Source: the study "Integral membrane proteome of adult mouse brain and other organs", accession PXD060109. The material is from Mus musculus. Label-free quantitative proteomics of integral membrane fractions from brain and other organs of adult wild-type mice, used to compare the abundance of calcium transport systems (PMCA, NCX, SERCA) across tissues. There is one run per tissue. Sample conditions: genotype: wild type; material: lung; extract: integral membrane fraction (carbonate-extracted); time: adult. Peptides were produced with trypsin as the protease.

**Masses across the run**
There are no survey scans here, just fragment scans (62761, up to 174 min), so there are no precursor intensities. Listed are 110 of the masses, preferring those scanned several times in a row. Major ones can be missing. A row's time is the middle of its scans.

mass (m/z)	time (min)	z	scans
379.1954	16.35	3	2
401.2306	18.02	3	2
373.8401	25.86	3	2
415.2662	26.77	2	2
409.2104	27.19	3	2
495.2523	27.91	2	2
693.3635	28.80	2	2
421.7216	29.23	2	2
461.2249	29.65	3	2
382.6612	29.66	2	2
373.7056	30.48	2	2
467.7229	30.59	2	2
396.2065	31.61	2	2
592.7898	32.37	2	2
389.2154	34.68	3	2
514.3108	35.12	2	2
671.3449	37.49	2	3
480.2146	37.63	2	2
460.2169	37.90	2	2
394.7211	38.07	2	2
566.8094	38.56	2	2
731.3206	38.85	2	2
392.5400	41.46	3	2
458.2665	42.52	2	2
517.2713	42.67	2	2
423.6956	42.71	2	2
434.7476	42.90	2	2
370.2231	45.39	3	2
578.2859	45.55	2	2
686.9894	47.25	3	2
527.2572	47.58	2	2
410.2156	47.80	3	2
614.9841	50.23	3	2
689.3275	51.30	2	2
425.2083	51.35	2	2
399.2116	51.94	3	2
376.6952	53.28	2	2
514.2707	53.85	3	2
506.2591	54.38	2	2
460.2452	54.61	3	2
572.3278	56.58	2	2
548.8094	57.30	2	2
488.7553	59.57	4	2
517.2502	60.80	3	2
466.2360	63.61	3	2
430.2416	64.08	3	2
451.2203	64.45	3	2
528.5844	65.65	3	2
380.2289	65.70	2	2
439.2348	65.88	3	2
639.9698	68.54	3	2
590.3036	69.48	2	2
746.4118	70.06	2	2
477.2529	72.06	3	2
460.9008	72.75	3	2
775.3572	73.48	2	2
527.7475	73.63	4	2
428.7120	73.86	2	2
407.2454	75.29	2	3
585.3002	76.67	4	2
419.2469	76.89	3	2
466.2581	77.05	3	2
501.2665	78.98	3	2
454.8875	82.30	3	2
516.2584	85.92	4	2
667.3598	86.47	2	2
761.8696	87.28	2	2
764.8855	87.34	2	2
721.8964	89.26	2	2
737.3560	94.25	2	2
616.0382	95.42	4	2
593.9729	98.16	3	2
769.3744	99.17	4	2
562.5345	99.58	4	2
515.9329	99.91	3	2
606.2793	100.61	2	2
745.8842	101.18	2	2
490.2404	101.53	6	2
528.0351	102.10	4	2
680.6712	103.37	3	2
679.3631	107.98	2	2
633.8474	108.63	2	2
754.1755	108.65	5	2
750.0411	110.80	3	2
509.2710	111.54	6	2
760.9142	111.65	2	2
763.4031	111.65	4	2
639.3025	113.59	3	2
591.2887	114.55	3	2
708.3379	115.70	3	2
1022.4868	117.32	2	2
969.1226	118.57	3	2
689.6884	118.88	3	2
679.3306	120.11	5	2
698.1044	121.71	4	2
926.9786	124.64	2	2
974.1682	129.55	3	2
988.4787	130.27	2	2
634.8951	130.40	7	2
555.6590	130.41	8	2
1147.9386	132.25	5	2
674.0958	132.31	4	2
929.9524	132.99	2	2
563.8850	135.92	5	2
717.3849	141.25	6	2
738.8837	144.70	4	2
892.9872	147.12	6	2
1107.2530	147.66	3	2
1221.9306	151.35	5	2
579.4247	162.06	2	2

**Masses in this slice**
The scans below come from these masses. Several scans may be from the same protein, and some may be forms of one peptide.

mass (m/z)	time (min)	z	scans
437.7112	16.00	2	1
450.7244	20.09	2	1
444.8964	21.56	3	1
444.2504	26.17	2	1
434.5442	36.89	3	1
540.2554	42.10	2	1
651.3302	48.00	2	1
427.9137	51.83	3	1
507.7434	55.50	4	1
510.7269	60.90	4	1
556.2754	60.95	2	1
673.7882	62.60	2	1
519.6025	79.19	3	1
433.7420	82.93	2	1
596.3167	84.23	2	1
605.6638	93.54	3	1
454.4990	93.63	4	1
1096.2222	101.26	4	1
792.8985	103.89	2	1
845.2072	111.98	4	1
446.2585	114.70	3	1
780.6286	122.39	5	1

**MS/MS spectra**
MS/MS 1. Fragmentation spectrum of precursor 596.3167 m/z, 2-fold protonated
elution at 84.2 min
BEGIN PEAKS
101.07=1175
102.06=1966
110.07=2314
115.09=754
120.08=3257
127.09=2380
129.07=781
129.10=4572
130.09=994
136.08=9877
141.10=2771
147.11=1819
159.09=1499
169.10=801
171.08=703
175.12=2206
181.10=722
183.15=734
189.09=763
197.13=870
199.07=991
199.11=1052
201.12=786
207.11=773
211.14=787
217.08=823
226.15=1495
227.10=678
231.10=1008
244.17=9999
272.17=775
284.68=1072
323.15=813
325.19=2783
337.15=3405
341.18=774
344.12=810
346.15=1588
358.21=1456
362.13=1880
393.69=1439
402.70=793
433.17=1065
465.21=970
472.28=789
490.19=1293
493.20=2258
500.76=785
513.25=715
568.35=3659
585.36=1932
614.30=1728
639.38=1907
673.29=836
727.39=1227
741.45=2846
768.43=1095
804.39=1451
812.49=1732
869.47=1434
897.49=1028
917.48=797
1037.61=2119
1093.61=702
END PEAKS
Best candidate: ESYAGVILDPK [0.99]
From: Complement C5 (C5, P06684)
Fragment assignments:
102.06: a1
129.10: y1-H2O
130.09: y1-NH3
136.08: immonium Y
147.11: y1
189.09: a2
199.07: b2-H2O
217.08: b2
226.15: y2-H2O
244.17: y2
341.18: y3-H2O
362.13: b3-H2O
433.17: b4-H2O
472.28: y4
490.19: b5-H2O
585.36: y5
741.45: y7
812.49: y8

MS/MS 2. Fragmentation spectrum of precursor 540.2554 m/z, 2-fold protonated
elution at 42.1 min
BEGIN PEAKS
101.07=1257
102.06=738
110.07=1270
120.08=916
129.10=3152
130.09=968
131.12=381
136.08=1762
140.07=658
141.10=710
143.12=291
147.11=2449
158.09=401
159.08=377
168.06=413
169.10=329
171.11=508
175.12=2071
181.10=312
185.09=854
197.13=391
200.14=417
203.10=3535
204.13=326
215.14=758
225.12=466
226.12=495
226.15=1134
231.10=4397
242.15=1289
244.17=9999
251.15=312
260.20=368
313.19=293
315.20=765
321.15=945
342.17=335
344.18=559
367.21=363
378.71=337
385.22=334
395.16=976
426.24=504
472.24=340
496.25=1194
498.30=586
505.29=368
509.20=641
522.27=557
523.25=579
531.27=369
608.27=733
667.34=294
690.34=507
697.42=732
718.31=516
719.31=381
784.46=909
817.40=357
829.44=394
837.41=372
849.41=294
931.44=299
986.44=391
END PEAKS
Best candidate: TEIQVNC[+47.9847]PK [0.90]
From: Synaptophysin-like protein 1 (Sypl1, O09117)
Fragment assignments:
101.07: immonium Q
102.06: immonium E
129.10: y1-H2O
130.09: y1-NH3
147.11: y1
203.10: a2
226.15: y2-H2O
231.10: b2
242.15: internal IQ
244.17: y2
342.17: internal QVN
344.18: b3
395.16: y3
472.24: b4
509.20: y4
608.27: y5
667.34: b6-H2O
719.31: y6-NH3
849.41: y7

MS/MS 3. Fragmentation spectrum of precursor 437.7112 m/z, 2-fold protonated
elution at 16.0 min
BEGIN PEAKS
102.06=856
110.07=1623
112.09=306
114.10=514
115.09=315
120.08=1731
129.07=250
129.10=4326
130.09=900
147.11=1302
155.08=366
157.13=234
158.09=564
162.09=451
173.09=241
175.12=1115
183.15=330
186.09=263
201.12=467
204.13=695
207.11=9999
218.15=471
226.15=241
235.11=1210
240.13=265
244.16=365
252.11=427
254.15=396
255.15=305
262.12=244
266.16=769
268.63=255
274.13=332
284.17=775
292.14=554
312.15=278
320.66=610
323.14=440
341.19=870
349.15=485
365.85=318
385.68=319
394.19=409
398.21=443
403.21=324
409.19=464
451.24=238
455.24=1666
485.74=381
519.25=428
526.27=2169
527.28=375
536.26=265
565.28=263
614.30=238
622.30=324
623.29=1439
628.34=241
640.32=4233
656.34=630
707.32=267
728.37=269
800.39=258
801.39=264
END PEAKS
Best candidate: SFNAGGH[+57.0215]K [0.50]; alternatively something else [0.50]
From: Non-selective voltage-gated ion channel VDAC2 (Vdac2, Q60930), if the peptide is right
Fragment assignments:
110.07: immonium H
120.08: immonium F
129.07: internal AG
129.10: y1-H2O
130.09: y1-NH3
147.11: y1
158.09: internal NA-CO
186.09: internal NA
207.11: a2
235.11: b2
252.11: internal GH[+57.0215]
262.12: internal FN
312.15: y6-NH3 2+
320.66: y6 2+
341.19: y2
349.15: b3
385.68: y7-NH3 2+
394.19: y7 2+
398.21: y3
455.24: y4
526.27: y5
623.29: y6-NH3
640.32: y6

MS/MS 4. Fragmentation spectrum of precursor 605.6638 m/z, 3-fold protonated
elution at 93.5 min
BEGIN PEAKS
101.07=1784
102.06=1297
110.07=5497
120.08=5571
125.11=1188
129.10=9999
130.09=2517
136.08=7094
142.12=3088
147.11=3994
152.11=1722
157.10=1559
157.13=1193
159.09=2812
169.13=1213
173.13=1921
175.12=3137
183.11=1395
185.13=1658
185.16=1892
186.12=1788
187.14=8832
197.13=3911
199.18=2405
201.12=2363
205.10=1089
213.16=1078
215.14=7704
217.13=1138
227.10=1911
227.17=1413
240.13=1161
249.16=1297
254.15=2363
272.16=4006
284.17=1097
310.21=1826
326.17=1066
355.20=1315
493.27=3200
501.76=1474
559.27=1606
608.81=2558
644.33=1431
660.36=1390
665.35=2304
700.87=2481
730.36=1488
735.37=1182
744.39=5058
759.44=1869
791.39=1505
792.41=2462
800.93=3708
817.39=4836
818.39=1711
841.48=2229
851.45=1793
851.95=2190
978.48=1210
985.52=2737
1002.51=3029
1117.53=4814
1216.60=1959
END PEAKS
Best candidate: LTLSALVDGKSFNAGGHK [0.99]
From: Non-selective voltage-gated ion channel VDAC2 (Vdac2, Q60930)
Fragment assignments:
110.07: immonium H
120.08: immonium F
129.10: y1-H2O
130.09: y1-NH3
147.11: y1
157.13: internal AL-CO
173.13: internal LS-CO
183.11: internal LS-H2O
185.13: internal AL
185.16: internal LV-CO
186.12: internal GK
187.14: a2
197.13: b2-H2O
201.12: internal LS
213.16: internal LV
215.14: b2
254.15: internal LSA-H2O
272.16: internal LSA
310.21: b3-H2O
501.76: y10 2+
559.27: y11 2+
608.81: y12 2+
665.35: y13 2+
700.87: y14 2+
730.36: y7
735.37: y15-H2O 2+
744.39: y15 2+
792.41: y16-NH3 2+
800.93: y16 2+
817.39: y8
851.45: y17 2+
851.95: y17 2+ 13C
1002.51: y10
1117.53: y11
1216.60: y12

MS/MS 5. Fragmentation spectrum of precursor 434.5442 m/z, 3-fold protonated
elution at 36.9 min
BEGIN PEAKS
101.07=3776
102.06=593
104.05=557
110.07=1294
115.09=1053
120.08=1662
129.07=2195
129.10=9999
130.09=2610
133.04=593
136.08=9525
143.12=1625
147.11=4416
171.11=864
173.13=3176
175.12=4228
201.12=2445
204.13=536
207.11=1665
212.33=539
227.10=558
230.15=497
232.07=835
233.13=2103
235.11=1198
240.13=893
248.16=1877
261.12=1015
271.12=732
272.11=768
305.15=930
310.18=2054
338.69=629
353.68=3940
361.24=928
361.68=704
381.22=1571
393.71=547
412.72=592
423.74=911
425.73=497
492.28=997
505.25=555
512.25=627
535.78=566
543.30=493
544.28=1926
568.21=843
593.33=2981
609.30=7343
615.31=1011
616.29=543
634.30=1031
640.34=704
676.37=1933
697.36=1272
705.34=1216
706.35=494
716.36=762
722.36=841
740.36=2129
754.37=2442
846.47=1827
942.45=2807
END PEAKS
Best candidate: AC[+57.0215]KPETAYAYK [0.99]
From: Complement C5 (C5, P06684)
Fragment assignments:
102.06: immonium E
129.10: y1-H2O
130.09: y1-NH3
133.04: immonium C(cam)
136.08: immonium Y
147.11: y1
232.07: b2
310.18: y2
381.22: y3
535.78: y9 2+
544.28: y4
615.31: y5
716.36: y6
942.45: y8
Likely interfering peptide: GAM[+15.9949]TMLTK, charge 2, m/z 434.72; its peaks: b2 129.07, y2 248.16, y3 361.24, y4 492.28, y5 593.33, y6 740.36

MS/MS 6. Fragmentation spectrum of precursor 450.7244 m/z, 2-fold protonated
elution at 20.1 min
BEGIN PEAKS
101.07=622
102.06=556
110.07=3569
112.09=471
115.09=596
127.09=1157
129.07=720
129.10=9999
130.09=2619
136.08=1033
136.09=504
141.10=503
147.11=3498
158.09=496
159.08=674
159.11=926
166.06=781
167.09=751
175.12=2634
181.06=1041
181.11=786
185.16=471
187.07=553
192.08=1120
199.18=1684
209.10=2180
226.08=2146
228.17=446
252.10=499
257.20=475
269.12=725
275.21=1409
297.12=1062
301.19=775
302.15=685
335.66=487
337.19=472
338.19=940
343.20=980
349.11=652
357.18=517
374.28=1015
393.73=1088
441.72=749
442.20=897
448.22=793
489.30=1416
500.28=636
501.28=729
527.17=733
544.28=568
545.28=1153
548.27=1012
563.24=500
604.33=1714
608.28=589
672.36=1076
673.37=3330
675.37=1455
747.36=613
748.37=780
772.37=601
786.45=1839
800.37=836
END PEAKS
Best candidate: [-17.0265]-QNADDVKK [0.99]
From: Laminin subunit beta-1 (Lamb1, P02469)
Fragment assignments:
101.07: immonium Q
129.10: y1-H2O
130.09: y1-NH3
147.11: y1
226.08: b2
257.20: y2-H2O
269.12: a3
275.21: y2
297.12: b3
338.19: y6 2+
374.28: y3
441.72: prec-H2O 2+
442.20: prec-NH3 2+
489.30: y4
527.17: b5
604.33: y5
675.37: y6

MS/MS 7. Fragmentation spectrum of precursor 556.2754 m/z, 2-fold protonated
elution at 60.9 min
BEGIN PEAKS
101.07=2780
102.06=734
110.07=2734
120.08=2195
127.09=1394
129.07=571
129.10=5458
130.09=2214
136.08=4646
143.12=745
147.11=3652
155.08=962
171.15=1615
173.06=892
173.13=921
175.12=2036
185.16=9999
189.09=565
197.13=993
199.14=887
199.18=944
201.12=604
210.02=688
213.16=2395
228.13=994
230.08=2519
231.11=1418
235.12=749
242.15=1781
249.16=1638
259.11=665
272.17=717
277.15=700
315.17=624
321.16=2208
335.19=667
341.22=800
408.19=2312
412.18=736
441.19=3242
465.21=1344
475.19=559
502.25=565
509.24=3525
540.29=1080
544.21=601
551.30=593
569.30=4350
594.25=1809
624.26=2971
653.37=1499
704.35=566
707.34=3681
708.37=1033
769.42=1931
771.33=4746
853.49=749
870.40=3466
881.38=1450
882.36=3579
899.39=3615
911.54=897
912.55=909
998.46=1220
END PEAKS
Best candidate: GALYLEC[+57.0215]SAK [0.99]
From: Rho-related GTP-binding protein RhoF (Rhof, Q8BYP3)
Fragment assignments:
101.07: a2
102.06: immonium E
129.07: b2
129.10: y1-H2O
130.09: y1-NH3
136.08: immonium Y
147.11: y1
201.12: y2-NH3
242.15: b3
465.21: y4
594.25: y5
707.34: y6
870.40: y7

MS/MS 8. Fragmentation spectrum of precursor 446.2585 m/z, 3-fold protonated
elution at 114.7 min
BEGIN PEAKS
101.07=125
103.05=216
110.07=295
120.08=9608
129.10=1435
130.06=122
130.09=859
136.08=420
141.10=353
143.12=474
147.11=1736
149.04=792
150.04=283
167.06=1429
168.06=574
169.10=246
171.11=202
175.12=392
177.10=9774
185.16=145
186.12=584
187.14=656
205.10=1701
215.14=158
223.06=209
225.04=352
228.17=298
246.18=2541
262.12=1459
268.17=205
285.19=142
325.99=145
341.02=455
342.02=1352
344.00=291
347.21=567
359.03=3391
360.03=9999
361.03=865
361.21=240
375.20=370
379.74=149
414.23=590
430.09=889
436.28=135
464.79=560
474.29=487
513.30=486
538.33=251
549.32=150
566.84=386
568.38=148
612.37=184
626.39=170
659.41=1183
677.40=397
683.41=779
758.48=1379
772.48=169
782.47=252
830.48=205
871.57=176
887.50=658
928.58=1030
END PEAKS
Best candidate: GFGFGLVK[+57.0215]LDVK [0.90]
From: Non-selective voltage-gated ion channel VDAC2 (Vdac2, Q60930)
Fragment assignments:
120.08: immonium F
129.10: y1-H2O
130.09: y1-NH3
143.12: internal GL-CO
147.11: y1
171.11: internal GL
177.10: a2
205.10: b2
228.17: y2-H2O
246.18: y2
262.12: b3
285.19: internal VK[+57.0215]
361.21: y3
375.20: internal GFGL
379.74: y6 2+
414.23: internal K[+57.0215]LD
436.28: y7 2+
464.79: y8 2+
474.29: y4
513.30: internal VK[+57.0215]LD
538.33: y9 2+
566.84: y10 2+
659.41: y5
758.48: y6
871.57: y7
928.58: y8

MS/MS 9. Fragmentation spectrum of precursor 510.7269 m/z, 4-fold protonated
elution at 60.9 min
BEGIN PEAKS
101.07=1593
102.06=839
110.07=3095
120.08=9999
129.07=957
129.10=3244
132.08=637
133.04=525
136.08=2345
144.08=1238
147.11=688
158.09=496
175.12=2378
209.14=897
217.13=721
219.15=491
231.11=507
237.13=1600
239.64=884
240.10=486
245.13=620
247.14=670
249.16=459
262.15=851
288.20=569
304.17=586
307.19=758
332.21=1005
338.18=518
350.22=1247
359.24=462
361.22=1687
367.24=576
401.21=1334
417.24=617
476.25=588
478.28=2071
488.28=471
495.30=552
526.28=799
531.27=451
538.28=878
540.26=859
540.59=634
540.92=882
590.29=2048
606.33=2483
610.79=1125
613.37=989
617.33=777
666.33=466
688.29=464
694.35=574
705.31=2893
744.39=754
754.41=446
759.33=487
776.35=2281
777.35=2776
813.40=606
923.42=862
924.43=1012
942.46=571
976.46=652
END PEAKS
Best candidate: NC[+57.0215]EQC[+57.0215]KPFYFQHPER [0.99]
From: Laminin subunit beta-1 (Lamb1, P02469)
Fragment assignments:
101.07: immonium Q
102.06: immonium E
110.07: immonium H
120.08: immonium F
133.04: immonium C(cam)
136.08: immonium Y
158.09: y1-NH3
175.12: y1
401.21: y3
538.28: y4
610.79: y9 2+
666.33: y5
813.40: y6
976.46: y7
Likely interfering peptide: HVLQQFADNDVSR, charge 3, m/z 510.25; its peaks: b2 237.13, y2 262.15, b3 350.22, y3 361.22, y4 476.25, b4 478.28, y5 590.29, b5 606.33, y6 705.31, y7 776.35, y8 923.42

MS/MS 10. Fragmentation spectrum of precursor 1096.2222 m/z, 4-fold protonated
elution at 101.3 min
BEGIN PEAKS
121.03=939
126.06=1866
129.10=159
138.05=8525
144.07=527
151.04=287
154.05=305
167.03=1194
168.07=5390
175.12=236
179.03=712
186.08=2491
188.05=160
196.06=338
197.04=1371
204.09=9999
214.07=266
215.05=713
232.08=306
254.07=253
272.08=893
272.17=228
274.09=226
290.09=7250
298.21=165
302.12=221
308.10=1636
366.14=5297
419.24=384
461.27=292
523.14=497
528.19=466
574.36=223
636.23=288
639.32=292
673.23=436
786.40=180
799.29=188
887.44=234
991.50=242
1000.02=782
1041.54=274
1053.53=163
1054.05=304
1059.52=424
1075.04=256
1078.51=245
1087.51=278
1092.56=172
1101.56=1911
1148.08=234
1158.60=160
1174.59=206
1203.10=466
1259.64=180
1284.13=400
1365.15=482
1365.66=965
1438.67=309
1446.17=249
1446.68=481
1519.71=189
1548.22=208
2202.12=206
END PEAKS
Best candidate: VGVNKN[+2382.8202]QTVTATFGYPFR [0.90]
From: Synaptophysin-like protein 1 (Sypl1, O09117)
Fragment assignments:
129.10: a2
138.05: oxonium HexNAc fragment
144.07: oxonium HexNAc fragment
168.07: oxonium HexNAc-2H2O
175.12: y1
186.08: oxonium HexNAc-H2O
204.09: oxonium HexNAc
290.09: oxonium NeuGc-H2O
308.10: oxonium NeuGc
366.14: oxonium HexHexNAc
419.24: y3
528.19: oxonium Hex2HexNAc
639.32: y5
786.40: y6
887.44: y7
1000.02: Y0 2+
1059.52: y9
1101.56: Y1 2+
1158.60: y10
1174.59: Y1+Fuc 2+
1203.10: Y2 2+
1259.64: y11
1284.13: Y3 2+
1365.15: Y4 2+
1365.66: Y4 2+ 13C
1446.17: Y5 2+
1446.68: Y5 2+ 13C
2202.12: Y1

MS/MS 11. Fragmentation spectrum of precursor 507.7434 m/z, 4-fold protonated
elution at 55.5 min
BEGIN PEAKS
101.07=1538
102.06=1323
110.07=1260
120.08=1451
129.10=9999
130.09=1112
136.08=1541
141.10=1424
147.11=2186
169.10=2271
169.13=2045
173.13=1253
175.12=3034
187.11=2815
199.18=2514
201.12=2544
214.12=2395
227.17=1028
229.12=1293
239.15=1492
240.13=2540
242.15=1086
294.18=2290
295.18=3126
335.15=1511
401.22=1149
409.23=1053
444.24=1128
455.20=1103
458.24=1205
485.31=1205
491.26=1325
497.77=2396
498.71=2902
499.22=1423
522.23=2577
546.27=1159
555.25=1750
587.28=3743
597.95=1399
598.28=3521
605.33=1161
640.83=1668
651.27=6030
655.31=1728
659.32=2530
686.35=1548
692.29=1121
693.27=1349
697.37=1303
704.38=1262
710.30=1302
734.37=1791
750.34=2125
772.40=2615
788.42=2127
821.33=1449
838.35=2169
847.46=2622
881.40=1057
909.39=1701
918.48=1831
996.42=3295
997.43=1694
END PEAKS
Best candidate: unidentified

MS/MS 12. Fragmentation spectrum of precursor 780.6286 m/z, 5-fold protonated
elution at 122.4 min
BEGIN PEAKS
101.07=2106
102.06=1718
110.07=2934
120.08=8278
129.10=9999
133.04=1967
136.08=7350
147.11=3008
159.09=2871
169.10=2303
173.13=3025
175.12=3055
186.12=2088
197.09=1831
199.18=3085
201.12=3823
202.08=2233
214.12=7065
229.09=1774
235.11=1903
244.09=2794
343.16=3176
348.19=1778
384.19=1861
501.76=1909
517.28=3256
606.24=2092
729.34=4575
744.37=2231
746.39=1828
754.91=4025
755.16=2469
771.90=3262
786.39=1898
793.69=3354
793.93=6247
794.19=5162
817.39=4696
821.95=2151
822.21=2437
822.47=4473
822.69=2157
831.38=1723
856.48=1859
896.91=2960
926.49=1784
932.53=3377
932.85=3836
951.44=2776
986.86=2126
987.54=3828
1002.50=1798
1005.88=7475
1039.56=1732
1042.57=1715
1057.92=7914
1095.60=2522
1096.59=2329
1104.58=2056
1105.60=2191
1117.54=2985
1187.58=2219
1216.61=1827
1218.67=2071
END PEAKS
Compared with scan 4, the neutral mass is about 2084.14 Da heavier. The peaks in common include that scan's y1, y8, y10, y10 2+, y11, y12 and y15 2+.
Best candidate: VNNSSLIGVGYTQTLRPGVKLTLSALVDGKSFNAGGHK [0.90]
From: Non-selective voltage-gated ion channel VDAC2 (Vdac2, Q60930)
Fragment assignments:
101.07: immonium Q
110.07: immonium H
120.08: immonium F
129.10: y1-H2O
136.08: immonium Y
147.11: y1
186.12: a2
197.09: b2-NH3
214.12: b2
501.76: y10 2+
744.37: y15 2+
817.39: y8
822.47: y24 3+
932.53: y27 3+
986.86: y28 3+
1002.50: y10
1005.88: y29 3+
1057.92: y31 3+
1095.60: y32 3+
1104.58: b11
1117.54: y11
1216.61: y12

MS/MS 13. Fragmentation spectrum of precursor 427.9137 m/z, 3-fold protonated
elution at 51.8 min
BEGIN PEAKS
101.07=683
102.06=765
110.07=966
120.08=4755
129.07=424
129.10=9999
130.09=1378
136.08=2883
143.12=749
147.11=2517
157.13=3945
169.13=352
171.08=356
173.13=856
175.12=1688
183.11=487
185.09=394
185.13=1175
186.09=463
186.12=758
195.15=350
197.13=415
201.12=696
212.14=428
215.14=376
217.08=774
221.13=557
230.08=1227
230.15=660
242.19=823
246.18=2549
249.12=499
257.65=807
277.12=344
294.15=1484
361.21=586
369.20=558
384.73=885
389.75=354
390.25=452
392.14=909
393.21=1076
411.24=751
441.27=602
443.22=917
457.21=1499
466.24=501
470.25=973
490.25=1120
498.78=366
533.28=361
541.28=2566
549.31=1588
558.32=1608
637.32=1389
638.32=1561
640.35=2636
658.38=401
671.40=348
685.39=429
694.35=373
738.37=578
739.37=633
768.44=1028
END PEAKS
Best candidate: ALTDIKVATGHR [0.99]
From: Synaptophysin-like protein 1 (Sypl1, O09117)
Fragment assignments:
110.07: immonium H
157.13: a2
175.12: y1
185.13: b2
369.20: y3
384.73: y7 2+
441.27: y8 2+
470.25: y4
498.78: y9 2+
541.28: y5
549.31: y10 2+
640.35: y6
768.44: y7

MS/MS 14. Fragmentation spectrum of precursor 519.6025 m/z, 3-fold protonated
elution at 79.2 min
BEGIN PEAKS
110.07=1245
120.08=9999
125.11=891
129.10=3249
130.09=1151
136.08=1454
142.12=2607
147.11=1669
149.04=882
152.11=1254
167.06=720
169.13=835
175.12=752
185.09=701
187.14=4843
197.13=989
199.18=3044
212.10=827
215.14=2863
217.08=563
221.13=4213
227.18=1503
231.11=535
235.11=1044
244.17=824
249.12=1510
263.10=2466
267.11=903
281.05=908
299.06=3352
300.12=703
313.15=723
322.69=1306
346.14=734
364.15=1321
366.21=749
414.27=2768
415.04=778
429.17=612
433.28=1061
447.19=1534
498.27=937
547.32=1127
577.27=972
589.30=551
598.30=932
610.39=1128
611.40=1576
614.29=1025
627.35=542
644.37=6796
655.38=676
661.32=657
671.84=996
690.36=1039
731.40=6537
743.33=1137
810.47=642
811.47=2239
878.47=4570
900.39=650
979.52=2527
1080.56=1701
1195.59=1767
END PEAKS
Best candidate: LTFDTTFSPNTGKK [0.99]
From: Non-selective voltage-gated ion channel VDAC2 (Vdac2, Q60930)
Fragment assignments:
120.08: immonium F
129.10: y1-H2O
130.09: y1-NH3
147.11: y1
185.09: internal SP
187.14: a2
197.13: b2-H2O
212.10: internal PN
215.14: b2
217.08: internal DT
221.13: internal TF-CO
231.11: internal TF-H2O
235.11: internal FS
249.12: internal TF
263.10: internal FD
313.15: internal PNT
322.69: y6 2+
346.14: internal TFD-H2O
364.15: internal TFD
366.21: y7 2+
433.28: y4
498.27: internal PNTGK
547.32: y5
589.30: y11-H2O 2+
598.30: y11 2+
627.35: y6-NH3
644.37: y6
661.32: b6-H2O
671.84: y12 2+
731.40: y7
878.47: y8
979.52: y9
1080.56: y10
1195.59: y11

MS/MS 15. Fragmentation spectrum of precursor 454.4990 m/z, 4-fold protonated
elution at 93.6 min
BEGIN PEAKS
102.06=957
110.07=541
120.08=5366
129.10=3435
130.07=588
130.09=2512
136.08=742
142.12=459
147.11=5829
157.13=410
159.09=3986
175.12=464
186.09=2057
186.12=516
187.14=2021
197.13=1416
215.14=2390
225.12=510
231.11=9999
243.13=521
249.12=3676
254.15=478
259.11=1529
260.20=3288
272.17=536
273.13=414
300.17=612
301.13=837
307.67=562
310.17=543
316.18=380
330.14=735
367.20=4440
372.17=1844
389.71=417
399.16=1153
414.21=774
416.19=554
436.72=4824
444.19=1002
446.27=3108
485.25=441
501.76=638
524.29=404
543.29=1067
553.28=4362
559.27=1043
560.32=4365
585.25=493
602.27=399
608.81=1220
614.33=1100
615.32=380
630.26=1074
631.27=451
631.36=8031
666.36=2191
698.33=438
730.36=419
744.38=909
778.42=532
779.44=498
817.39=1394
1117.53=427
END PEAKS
The same neutral mass as scan 4, in a different charge state and at about the same time. Shared peaks include that scan's y1, y7, y8, y10 2+, y11, y11 2+, y12 2+ and y15 2+.
Best candidate: LTLSALVDGKSFNAGGHK [0.90]
From: Non-selective voltage-gated ion channel VDAC2 (Vdac2, Q60930)
Fragment assignments:
110.07: immonium H
120.08: immonium F
129.10: y1-H2O
130.09: y1-NH3
147.11: y1
186.09: internal AGG
187.14: a2
197.13: b2-H2O
215.14: b2
273.13: y8 3+
501.76: y10 2+
559.27: y11 2+
608.81: y12 2+
730.36: y7
744.38: y15 2+
817.39: y8
1117.53: y11
Likely interfering peptide: EFANWLK, charge 2, m/z 454.24; its peaks: y2 260.20, y3 446.27, y4 560.32, y5 631.36, y6 778.42

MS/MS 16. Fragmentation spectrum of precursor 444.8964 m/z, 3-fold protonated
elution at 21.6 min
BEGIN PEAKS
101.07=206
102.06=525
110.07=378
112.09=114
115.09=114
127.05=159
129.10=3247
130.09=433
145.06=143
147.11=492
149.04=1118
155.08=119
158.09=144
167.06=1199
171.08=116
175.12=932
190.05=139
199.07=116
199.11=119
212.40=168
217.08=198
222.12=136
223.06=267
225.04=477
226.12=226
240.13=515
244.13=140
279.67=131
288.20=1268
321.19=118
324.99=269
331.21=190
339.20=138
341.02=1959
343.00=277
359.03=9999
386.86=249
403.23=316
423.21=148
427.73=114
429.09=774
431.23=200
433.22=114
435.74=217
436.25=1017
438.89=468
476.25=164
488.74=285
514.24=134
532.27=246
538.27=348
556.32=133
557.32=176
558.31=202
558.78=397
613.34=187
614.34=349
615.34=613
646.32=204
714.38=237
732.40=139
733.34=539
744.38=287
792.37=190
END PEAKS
Best candidate: EKVDKSNEDLR [0.99]
From: Laminin subunit beta-1 (Lamb1, P02469)
Fragment assignments:
102.06: a1
112.09: immonium R-NH3
158.09: y1-NH3
175.12: y1
240.13: b2-H2O
288.20: y2
339.20: b3-H2O
403.23: y3
431.23: y7 2+
438.89: prec-H2O 3+
488.74: y8 2+
514.24: b9-H2O 2+
532.27: y4
538.27: y9 2+
646.32: y5
733.34: y6

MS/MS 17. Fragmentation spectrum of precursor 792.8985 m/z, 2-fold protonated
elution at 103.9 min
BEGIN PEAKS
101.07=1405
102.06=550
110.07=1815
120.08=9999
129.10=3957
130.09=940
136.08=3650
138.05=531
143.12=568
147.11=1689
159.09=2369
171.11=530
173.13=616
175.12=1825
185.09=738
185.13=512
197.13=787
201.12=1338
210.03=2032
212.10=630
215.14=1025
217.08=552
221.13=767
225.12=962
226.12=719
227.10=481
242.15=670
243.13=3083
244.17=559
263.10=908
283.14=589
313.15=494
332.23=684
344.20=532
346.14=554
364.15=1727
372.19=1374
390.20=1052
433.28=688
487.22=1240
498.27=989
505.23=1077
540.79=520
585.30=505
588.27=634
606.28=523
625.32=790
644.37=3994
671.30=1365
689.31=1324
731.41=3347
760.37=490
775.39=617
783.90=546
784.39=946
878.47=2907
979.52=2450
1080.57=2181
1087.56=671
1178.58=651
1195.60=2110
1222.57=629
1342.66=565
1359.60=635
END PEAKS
Against scan 14, the neutral mass is about 28.00 Da heavier. Recurring here: that scan's y1, y4, y6, y7, y8, y9, y10 and y11. Moved by the same mass: that scan's b2 to 243.13.
Best candidate: [+27.9949]-LTFDTTFSPNTGKK [0.85]; alternatively something else [0.15]
From: Non-selective voltage-gated ion channel VDAC2 (Vdac2, Q60930)
Fragment assignments:
120.08: immonium F
129.10: y1-H2O
130.09: y1-NH3
147.11: y1
185.09: internal SP
212.10: internal PN
215.14: a2
217.08: internal DT
225.12: b2-H2O
243.13: b2
263.10: internal FD
313.15: internal PNT
332.23: y3
346.14: internal TFD-H2O
364.15: internal TFD
390.20: b3
433.28: y4
487.22: b4-H2O
498.27: internal PNTGK
505.23: b4
540.79: y10 2+
588.27: b5-H2O
606.28: b5
644.37: y6
689.31: b6-H2O
731.41: y7
783.90: prec-H2O 2+
784.39: prec-H2O 2+ 13C
878.47: y8
979.52: y9
1080.57: y10
1178.58: y11-NH3
1195.60: y11
1342.66: y12

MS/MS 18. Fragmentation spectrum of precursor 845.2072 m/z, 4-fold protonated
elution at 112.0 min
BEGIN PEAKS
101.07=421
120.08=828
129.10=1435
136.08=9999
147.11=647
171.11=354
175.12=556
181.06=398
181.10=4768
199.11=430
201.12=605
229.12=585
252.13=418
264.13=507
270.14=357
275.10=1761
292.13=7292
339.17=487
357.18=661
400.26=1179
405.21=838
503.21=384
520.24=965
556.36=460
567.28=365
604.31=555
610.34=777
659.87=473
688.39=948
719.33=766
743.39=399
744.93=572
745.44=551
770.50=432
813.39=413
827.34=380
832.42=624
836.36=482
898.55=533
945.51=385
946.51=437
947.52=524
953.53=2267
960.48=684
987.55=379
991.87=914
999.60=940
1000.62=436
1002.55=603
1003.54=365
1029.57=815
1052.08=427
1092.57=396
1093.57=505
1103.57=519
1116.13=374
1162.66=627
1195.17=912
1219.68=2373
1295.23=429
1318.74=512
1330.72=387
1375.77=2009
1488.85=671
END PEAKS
Best candidate: YQLDPTASISAKVNNSSLIGVGYTQTLRPGVK [0.99]
From: Non-selective voltage-gated ion channel VDAC2 (Vdac2, Q60930)
Fragment assignments:
101.07: immonium Q
129.10: y1-H2O
136.08: immonium Y
147.11: y1
171.11: internal IG
181.10: internal PT-H2O
199.11: internal PT
201.12: internal SI
229.12: internal LD
252.13: internal PTA-H2O
264.13: a2
270.14: internal PTA
275.10: b2-NH3
292.13: b2
357.18: internal QLD
400.26: y4
405.21: b3
503.21: b4-NH3
520.24: b4
556.36: y5
610.34: y11 2+
659.87: y12 2+
688.39: y13 2+
744.93: y14 2+
770.50: y7
898.55: y8
945.51: y18 2+
953.53: y28 3+
991.87: y29 3+
999.60: y9
1002.55: y19 2+
1029.57: y30 3+
1052.08: y20 2+
1116.13: y21 2+
1162.66: y10
1195.17: y23 2+
1219.68: y11
1295.23: y25 2+
1318.74: y12
1330.72: y26 2+
1375.77: y13
1488.85: y14
Likely interfering peptide: AEQGSGPVSGEKDVVFLIDGSEGVR, charge 3, m/z 844.76; its peaks: y1 175.12, y6 604.31, y7 719.33, y8 832.42, y10 1092.57

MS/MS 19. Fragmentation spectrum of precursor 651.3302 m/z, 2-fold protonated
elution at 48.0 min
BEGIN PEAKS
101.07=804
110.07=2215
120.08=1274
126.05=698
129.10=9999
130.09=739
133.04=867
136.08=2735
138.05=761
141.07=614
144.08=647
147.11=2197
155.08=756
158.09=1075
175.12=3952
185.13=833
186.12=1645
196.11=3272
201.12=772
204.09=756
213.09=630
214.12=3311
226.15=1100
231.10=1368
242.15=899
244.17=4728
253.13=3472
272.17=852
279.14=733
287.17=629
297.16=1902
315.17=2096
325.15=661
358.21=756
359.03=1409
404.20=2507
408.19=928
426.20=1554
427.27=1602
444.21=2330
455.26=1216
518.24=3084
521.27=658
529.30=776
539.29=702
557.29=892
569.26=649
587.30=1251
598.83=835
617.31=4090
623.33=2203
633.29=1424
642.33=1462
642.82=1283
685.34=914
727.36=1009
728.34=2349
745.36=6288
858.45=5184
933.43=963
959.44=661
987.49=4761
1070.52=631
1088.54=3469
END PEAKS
Compared with scan 2, the neutral mass is about 222.15 Da heavier. Shared peaks include that scan's y1 and y2. Moved by the same mass: that scan's y3 to 617.31 (y5 here).
Best candidate: [+27.9949]-GKTEIQVNC[+57.0215]PK [0.65]; alternatively GK[+27.9949]TEIQVNC[+57.0215]PK [0.25]
From: Synaptophysin-like protein 1 (Sypl1, O09117)
Fragment assignments under the best match:
101.07: immonium Q
129.10: y1-H2O
130.09: y1-NH3
133.04: immonium C(cam)
147.11: y1
186.12: a2
196.11: b2-H2O
213.09: internal TE-H2O
214.12: b2
226.15: y2-H2O
231.10: internal TE
242.15: internal IQ
244.17: y2
287.17: a3
297.16: b3-H2O
315.17: b3
404.20: y3
426.20: b4-H2O
444.21: b4
455.26: internal IQVN
518.24: y4
529.30: a5
539.29: b5-H2O
557.29: b5
617.31: y5
642.82: prec-NH3 2+
728.34: y6-NH3
745.36: y6
858.45: y7
987.49: y8
1070.52: y9-H2O
1088.54: y9

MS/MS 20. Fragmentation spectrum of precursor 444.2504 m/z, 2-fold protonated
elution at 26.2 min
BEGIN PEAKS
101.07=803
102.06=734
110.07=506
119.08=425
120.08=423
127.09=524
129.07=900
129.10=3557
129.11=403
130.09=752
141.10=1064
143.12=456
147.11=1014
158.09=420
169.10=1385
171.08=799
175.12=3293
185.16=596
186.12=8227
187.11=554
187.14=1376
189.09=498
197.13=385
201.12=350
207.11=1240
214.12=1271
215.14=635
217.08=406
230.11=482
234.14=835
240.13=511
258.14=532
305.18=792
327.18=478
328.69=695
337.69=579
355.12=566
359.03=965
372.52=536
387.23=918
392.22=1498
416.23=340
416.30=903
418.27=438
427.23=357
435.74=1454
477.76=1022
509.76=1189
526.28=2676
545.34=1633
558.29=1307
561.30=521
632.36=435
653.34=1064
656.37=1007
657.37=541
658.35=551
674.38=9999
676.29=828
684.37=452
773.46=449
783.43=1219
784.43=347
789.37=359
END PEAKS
Best candidate: NVEELKR [0.98]
From: Laminin subunit beta-1 (Lamb1, P02469)
Fragment assignments:
102.06: immonium E
129.11: immonium R
158.09: y1-NH3
175.12: y1
186.12: a2
214.12: b2
328.69: y5-H2O 2+
337.69: y5 2+
387.23: y6 2+
416.30: y3
435.74: prec-NH3 2+
545.34: y4
656.37: y5-H2O
657.37: y5-NH3
674.38: y5
773.46: y6

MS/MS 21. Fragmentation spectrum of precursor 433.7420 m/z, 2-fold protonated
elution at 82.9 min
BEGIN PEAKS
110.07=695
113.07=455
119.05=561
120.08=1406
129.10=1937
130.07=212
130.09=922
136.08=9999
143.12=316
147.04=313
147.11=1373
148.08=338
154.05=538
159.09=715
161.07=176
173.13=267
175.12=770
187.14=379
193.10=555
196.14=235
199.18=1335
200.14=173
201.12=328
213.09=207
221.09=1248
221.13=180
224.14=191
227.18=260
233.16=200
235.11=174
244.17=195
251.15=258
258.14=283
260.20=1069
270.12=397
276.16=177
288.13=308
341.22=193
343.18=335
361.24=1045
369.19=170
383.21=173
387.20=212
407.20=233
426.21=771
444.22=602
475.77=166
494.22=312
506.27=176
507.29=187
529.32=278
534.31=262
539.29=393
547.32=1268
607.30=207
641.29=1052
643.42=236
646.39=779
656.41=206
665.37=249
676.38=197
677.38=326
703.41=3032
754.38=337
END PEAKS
Best candidate: YGVWTIK [0.99]
From: Complement C5 (C5, P06684)
Fragment assignments:
129.10: y1-H2O
130.09: y1-NH3
136.08: immonium Y
147.11: y1
159.09: immonium W
193.10: a2
221.09: b2
260.20: y2
270.12: internal WT-H2O
288.13: internal WT
343.18: internal GVW
361.24: y3
369.19: internal VWT-H2O
387.20: internal VWT
444.22: internal GVWT
529.32: y4-H2O
547.32: y4
646.39: y5
703.41: y6

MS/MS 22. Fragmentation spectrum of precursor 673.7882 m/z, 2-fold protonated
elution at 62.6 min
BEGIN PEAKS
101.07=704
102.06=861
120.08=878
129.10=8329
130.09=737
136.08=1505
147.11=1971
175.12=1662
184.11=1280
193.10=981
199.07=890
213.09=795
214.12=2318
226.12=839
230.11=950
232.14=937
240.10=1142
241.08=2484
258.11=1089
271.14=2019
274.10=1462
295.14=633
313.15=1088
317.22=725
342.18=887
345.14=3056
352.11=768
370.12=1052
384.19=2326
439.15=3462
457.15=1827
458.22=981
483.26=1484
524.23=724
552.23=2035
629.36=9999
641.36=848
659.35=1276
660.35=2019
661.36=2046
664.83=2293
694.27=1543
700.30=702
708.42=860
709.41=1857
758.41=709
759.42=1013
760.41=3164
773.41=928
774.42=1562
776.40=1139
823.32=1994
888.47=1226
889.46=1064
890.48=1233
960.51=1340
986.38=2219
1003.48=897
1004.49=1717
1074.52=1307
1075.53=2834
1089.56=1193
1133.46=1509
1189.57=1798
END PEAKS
Best candidate: VNFYETC[+57.0215]EER [0.90]
From: Complement C5 (C5, P06684)
Fragment assignments:
102.06: immonium E
120.08: immonium F
136.08: immonium Y
175.12: y1
214.12: b2
694.27: y5
823.32: y6
986.38: y7
1133.46: y8

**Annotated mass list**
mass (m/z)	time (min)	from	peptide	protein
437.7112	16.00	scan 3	SFNAGGH[+57.0215]K (uncertain)	Vdac2, if the peptide is right
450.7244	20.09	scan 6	[-17.0265]-QNADDVKK	Lamb1
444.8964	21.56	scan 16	EKVDKSNEDLR	Lamb1
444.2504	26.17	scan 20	NVEELKR	Lamb1
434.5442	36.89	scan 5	AC[+57.0215]KPETAYAYK	C5
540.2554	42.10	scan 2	TEIQVNC[+47.9847]PK	Sypl1
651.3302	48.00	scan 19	[+27.9949]-GKTEIQVNC[+57.0215]PK (site uncertain)	Sypl1
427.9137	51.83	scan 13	ALTDIKVATGHR	Sypl1
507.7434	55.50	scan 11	unlabelled	-
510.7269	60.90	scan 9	NC[+57.0215]EQC[+57.0215]KPFYFQHPER	Lamb1
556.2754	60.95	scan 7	GALYLEC[+57.0215]SAK	Rhof
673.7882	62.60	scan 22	VNFYETC[+57.0215]EER	C5
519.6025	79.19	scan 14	LTFDTTFSPNTGKK	Vdac2
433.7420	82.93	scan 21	YGVWTIK	C5
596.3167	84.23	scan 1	ESYAGVILDPK	C5
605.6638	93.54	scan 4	LTLSALVDGKSFNAGGHK	Vdac2
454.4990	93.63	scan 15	LTLSALVDGKSFNAGGHK	Vdac2
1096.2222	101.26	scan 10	VGVNKN[+2382.8202]QTVTATFGYPFR	Sypl1
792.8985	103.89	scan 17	[+27.9949]-LTFDTTFSPNTGKK	Vdac2
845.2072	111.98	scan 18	YQLDPTASISAKVNNSSLIGVGYTQTLRPGVK	Vdac2
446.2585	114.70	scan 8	GFGFGLVK[+57.0215]LDVK	Vdac2
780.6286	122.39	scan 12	VNNSSLIGVGYTQTLRPGVKLTLSALVDGKSFNAGGHK	Vdac2

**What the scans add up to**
- Scans 1, 5, 21 and 22: 4 peptides of Complement C5 (C5, P06684). These scans cover residues 196-202, 709-718, 941-951 and 1556-1566 of its 1680 residues.
- Scans 2, 10, 13 and 19: 4 peptides of Synaptophysin-like protein 1 (Sypl1, O09117). These scans cover residues 56-84 and 175-186 of its 261 residues.
- Scans 4, 8, 12, 14, 15, 17 and 18: 5 peptides of Non-selective voltage-gated ion channel VDAC2 (Vdac2, Q60930). These scans cover residues 33-44, 109-122 and 237-286 of its 295 residues. Scan 3 may belong here too.
- Scans 6, 9, 16 and 20: 4 peptides of Laminin subunit beta-1 (Lamb1, P02469). These scans cover residues 373-387, 1491-1501, 1654-1660 and 1681-1688 of its 1786 residues.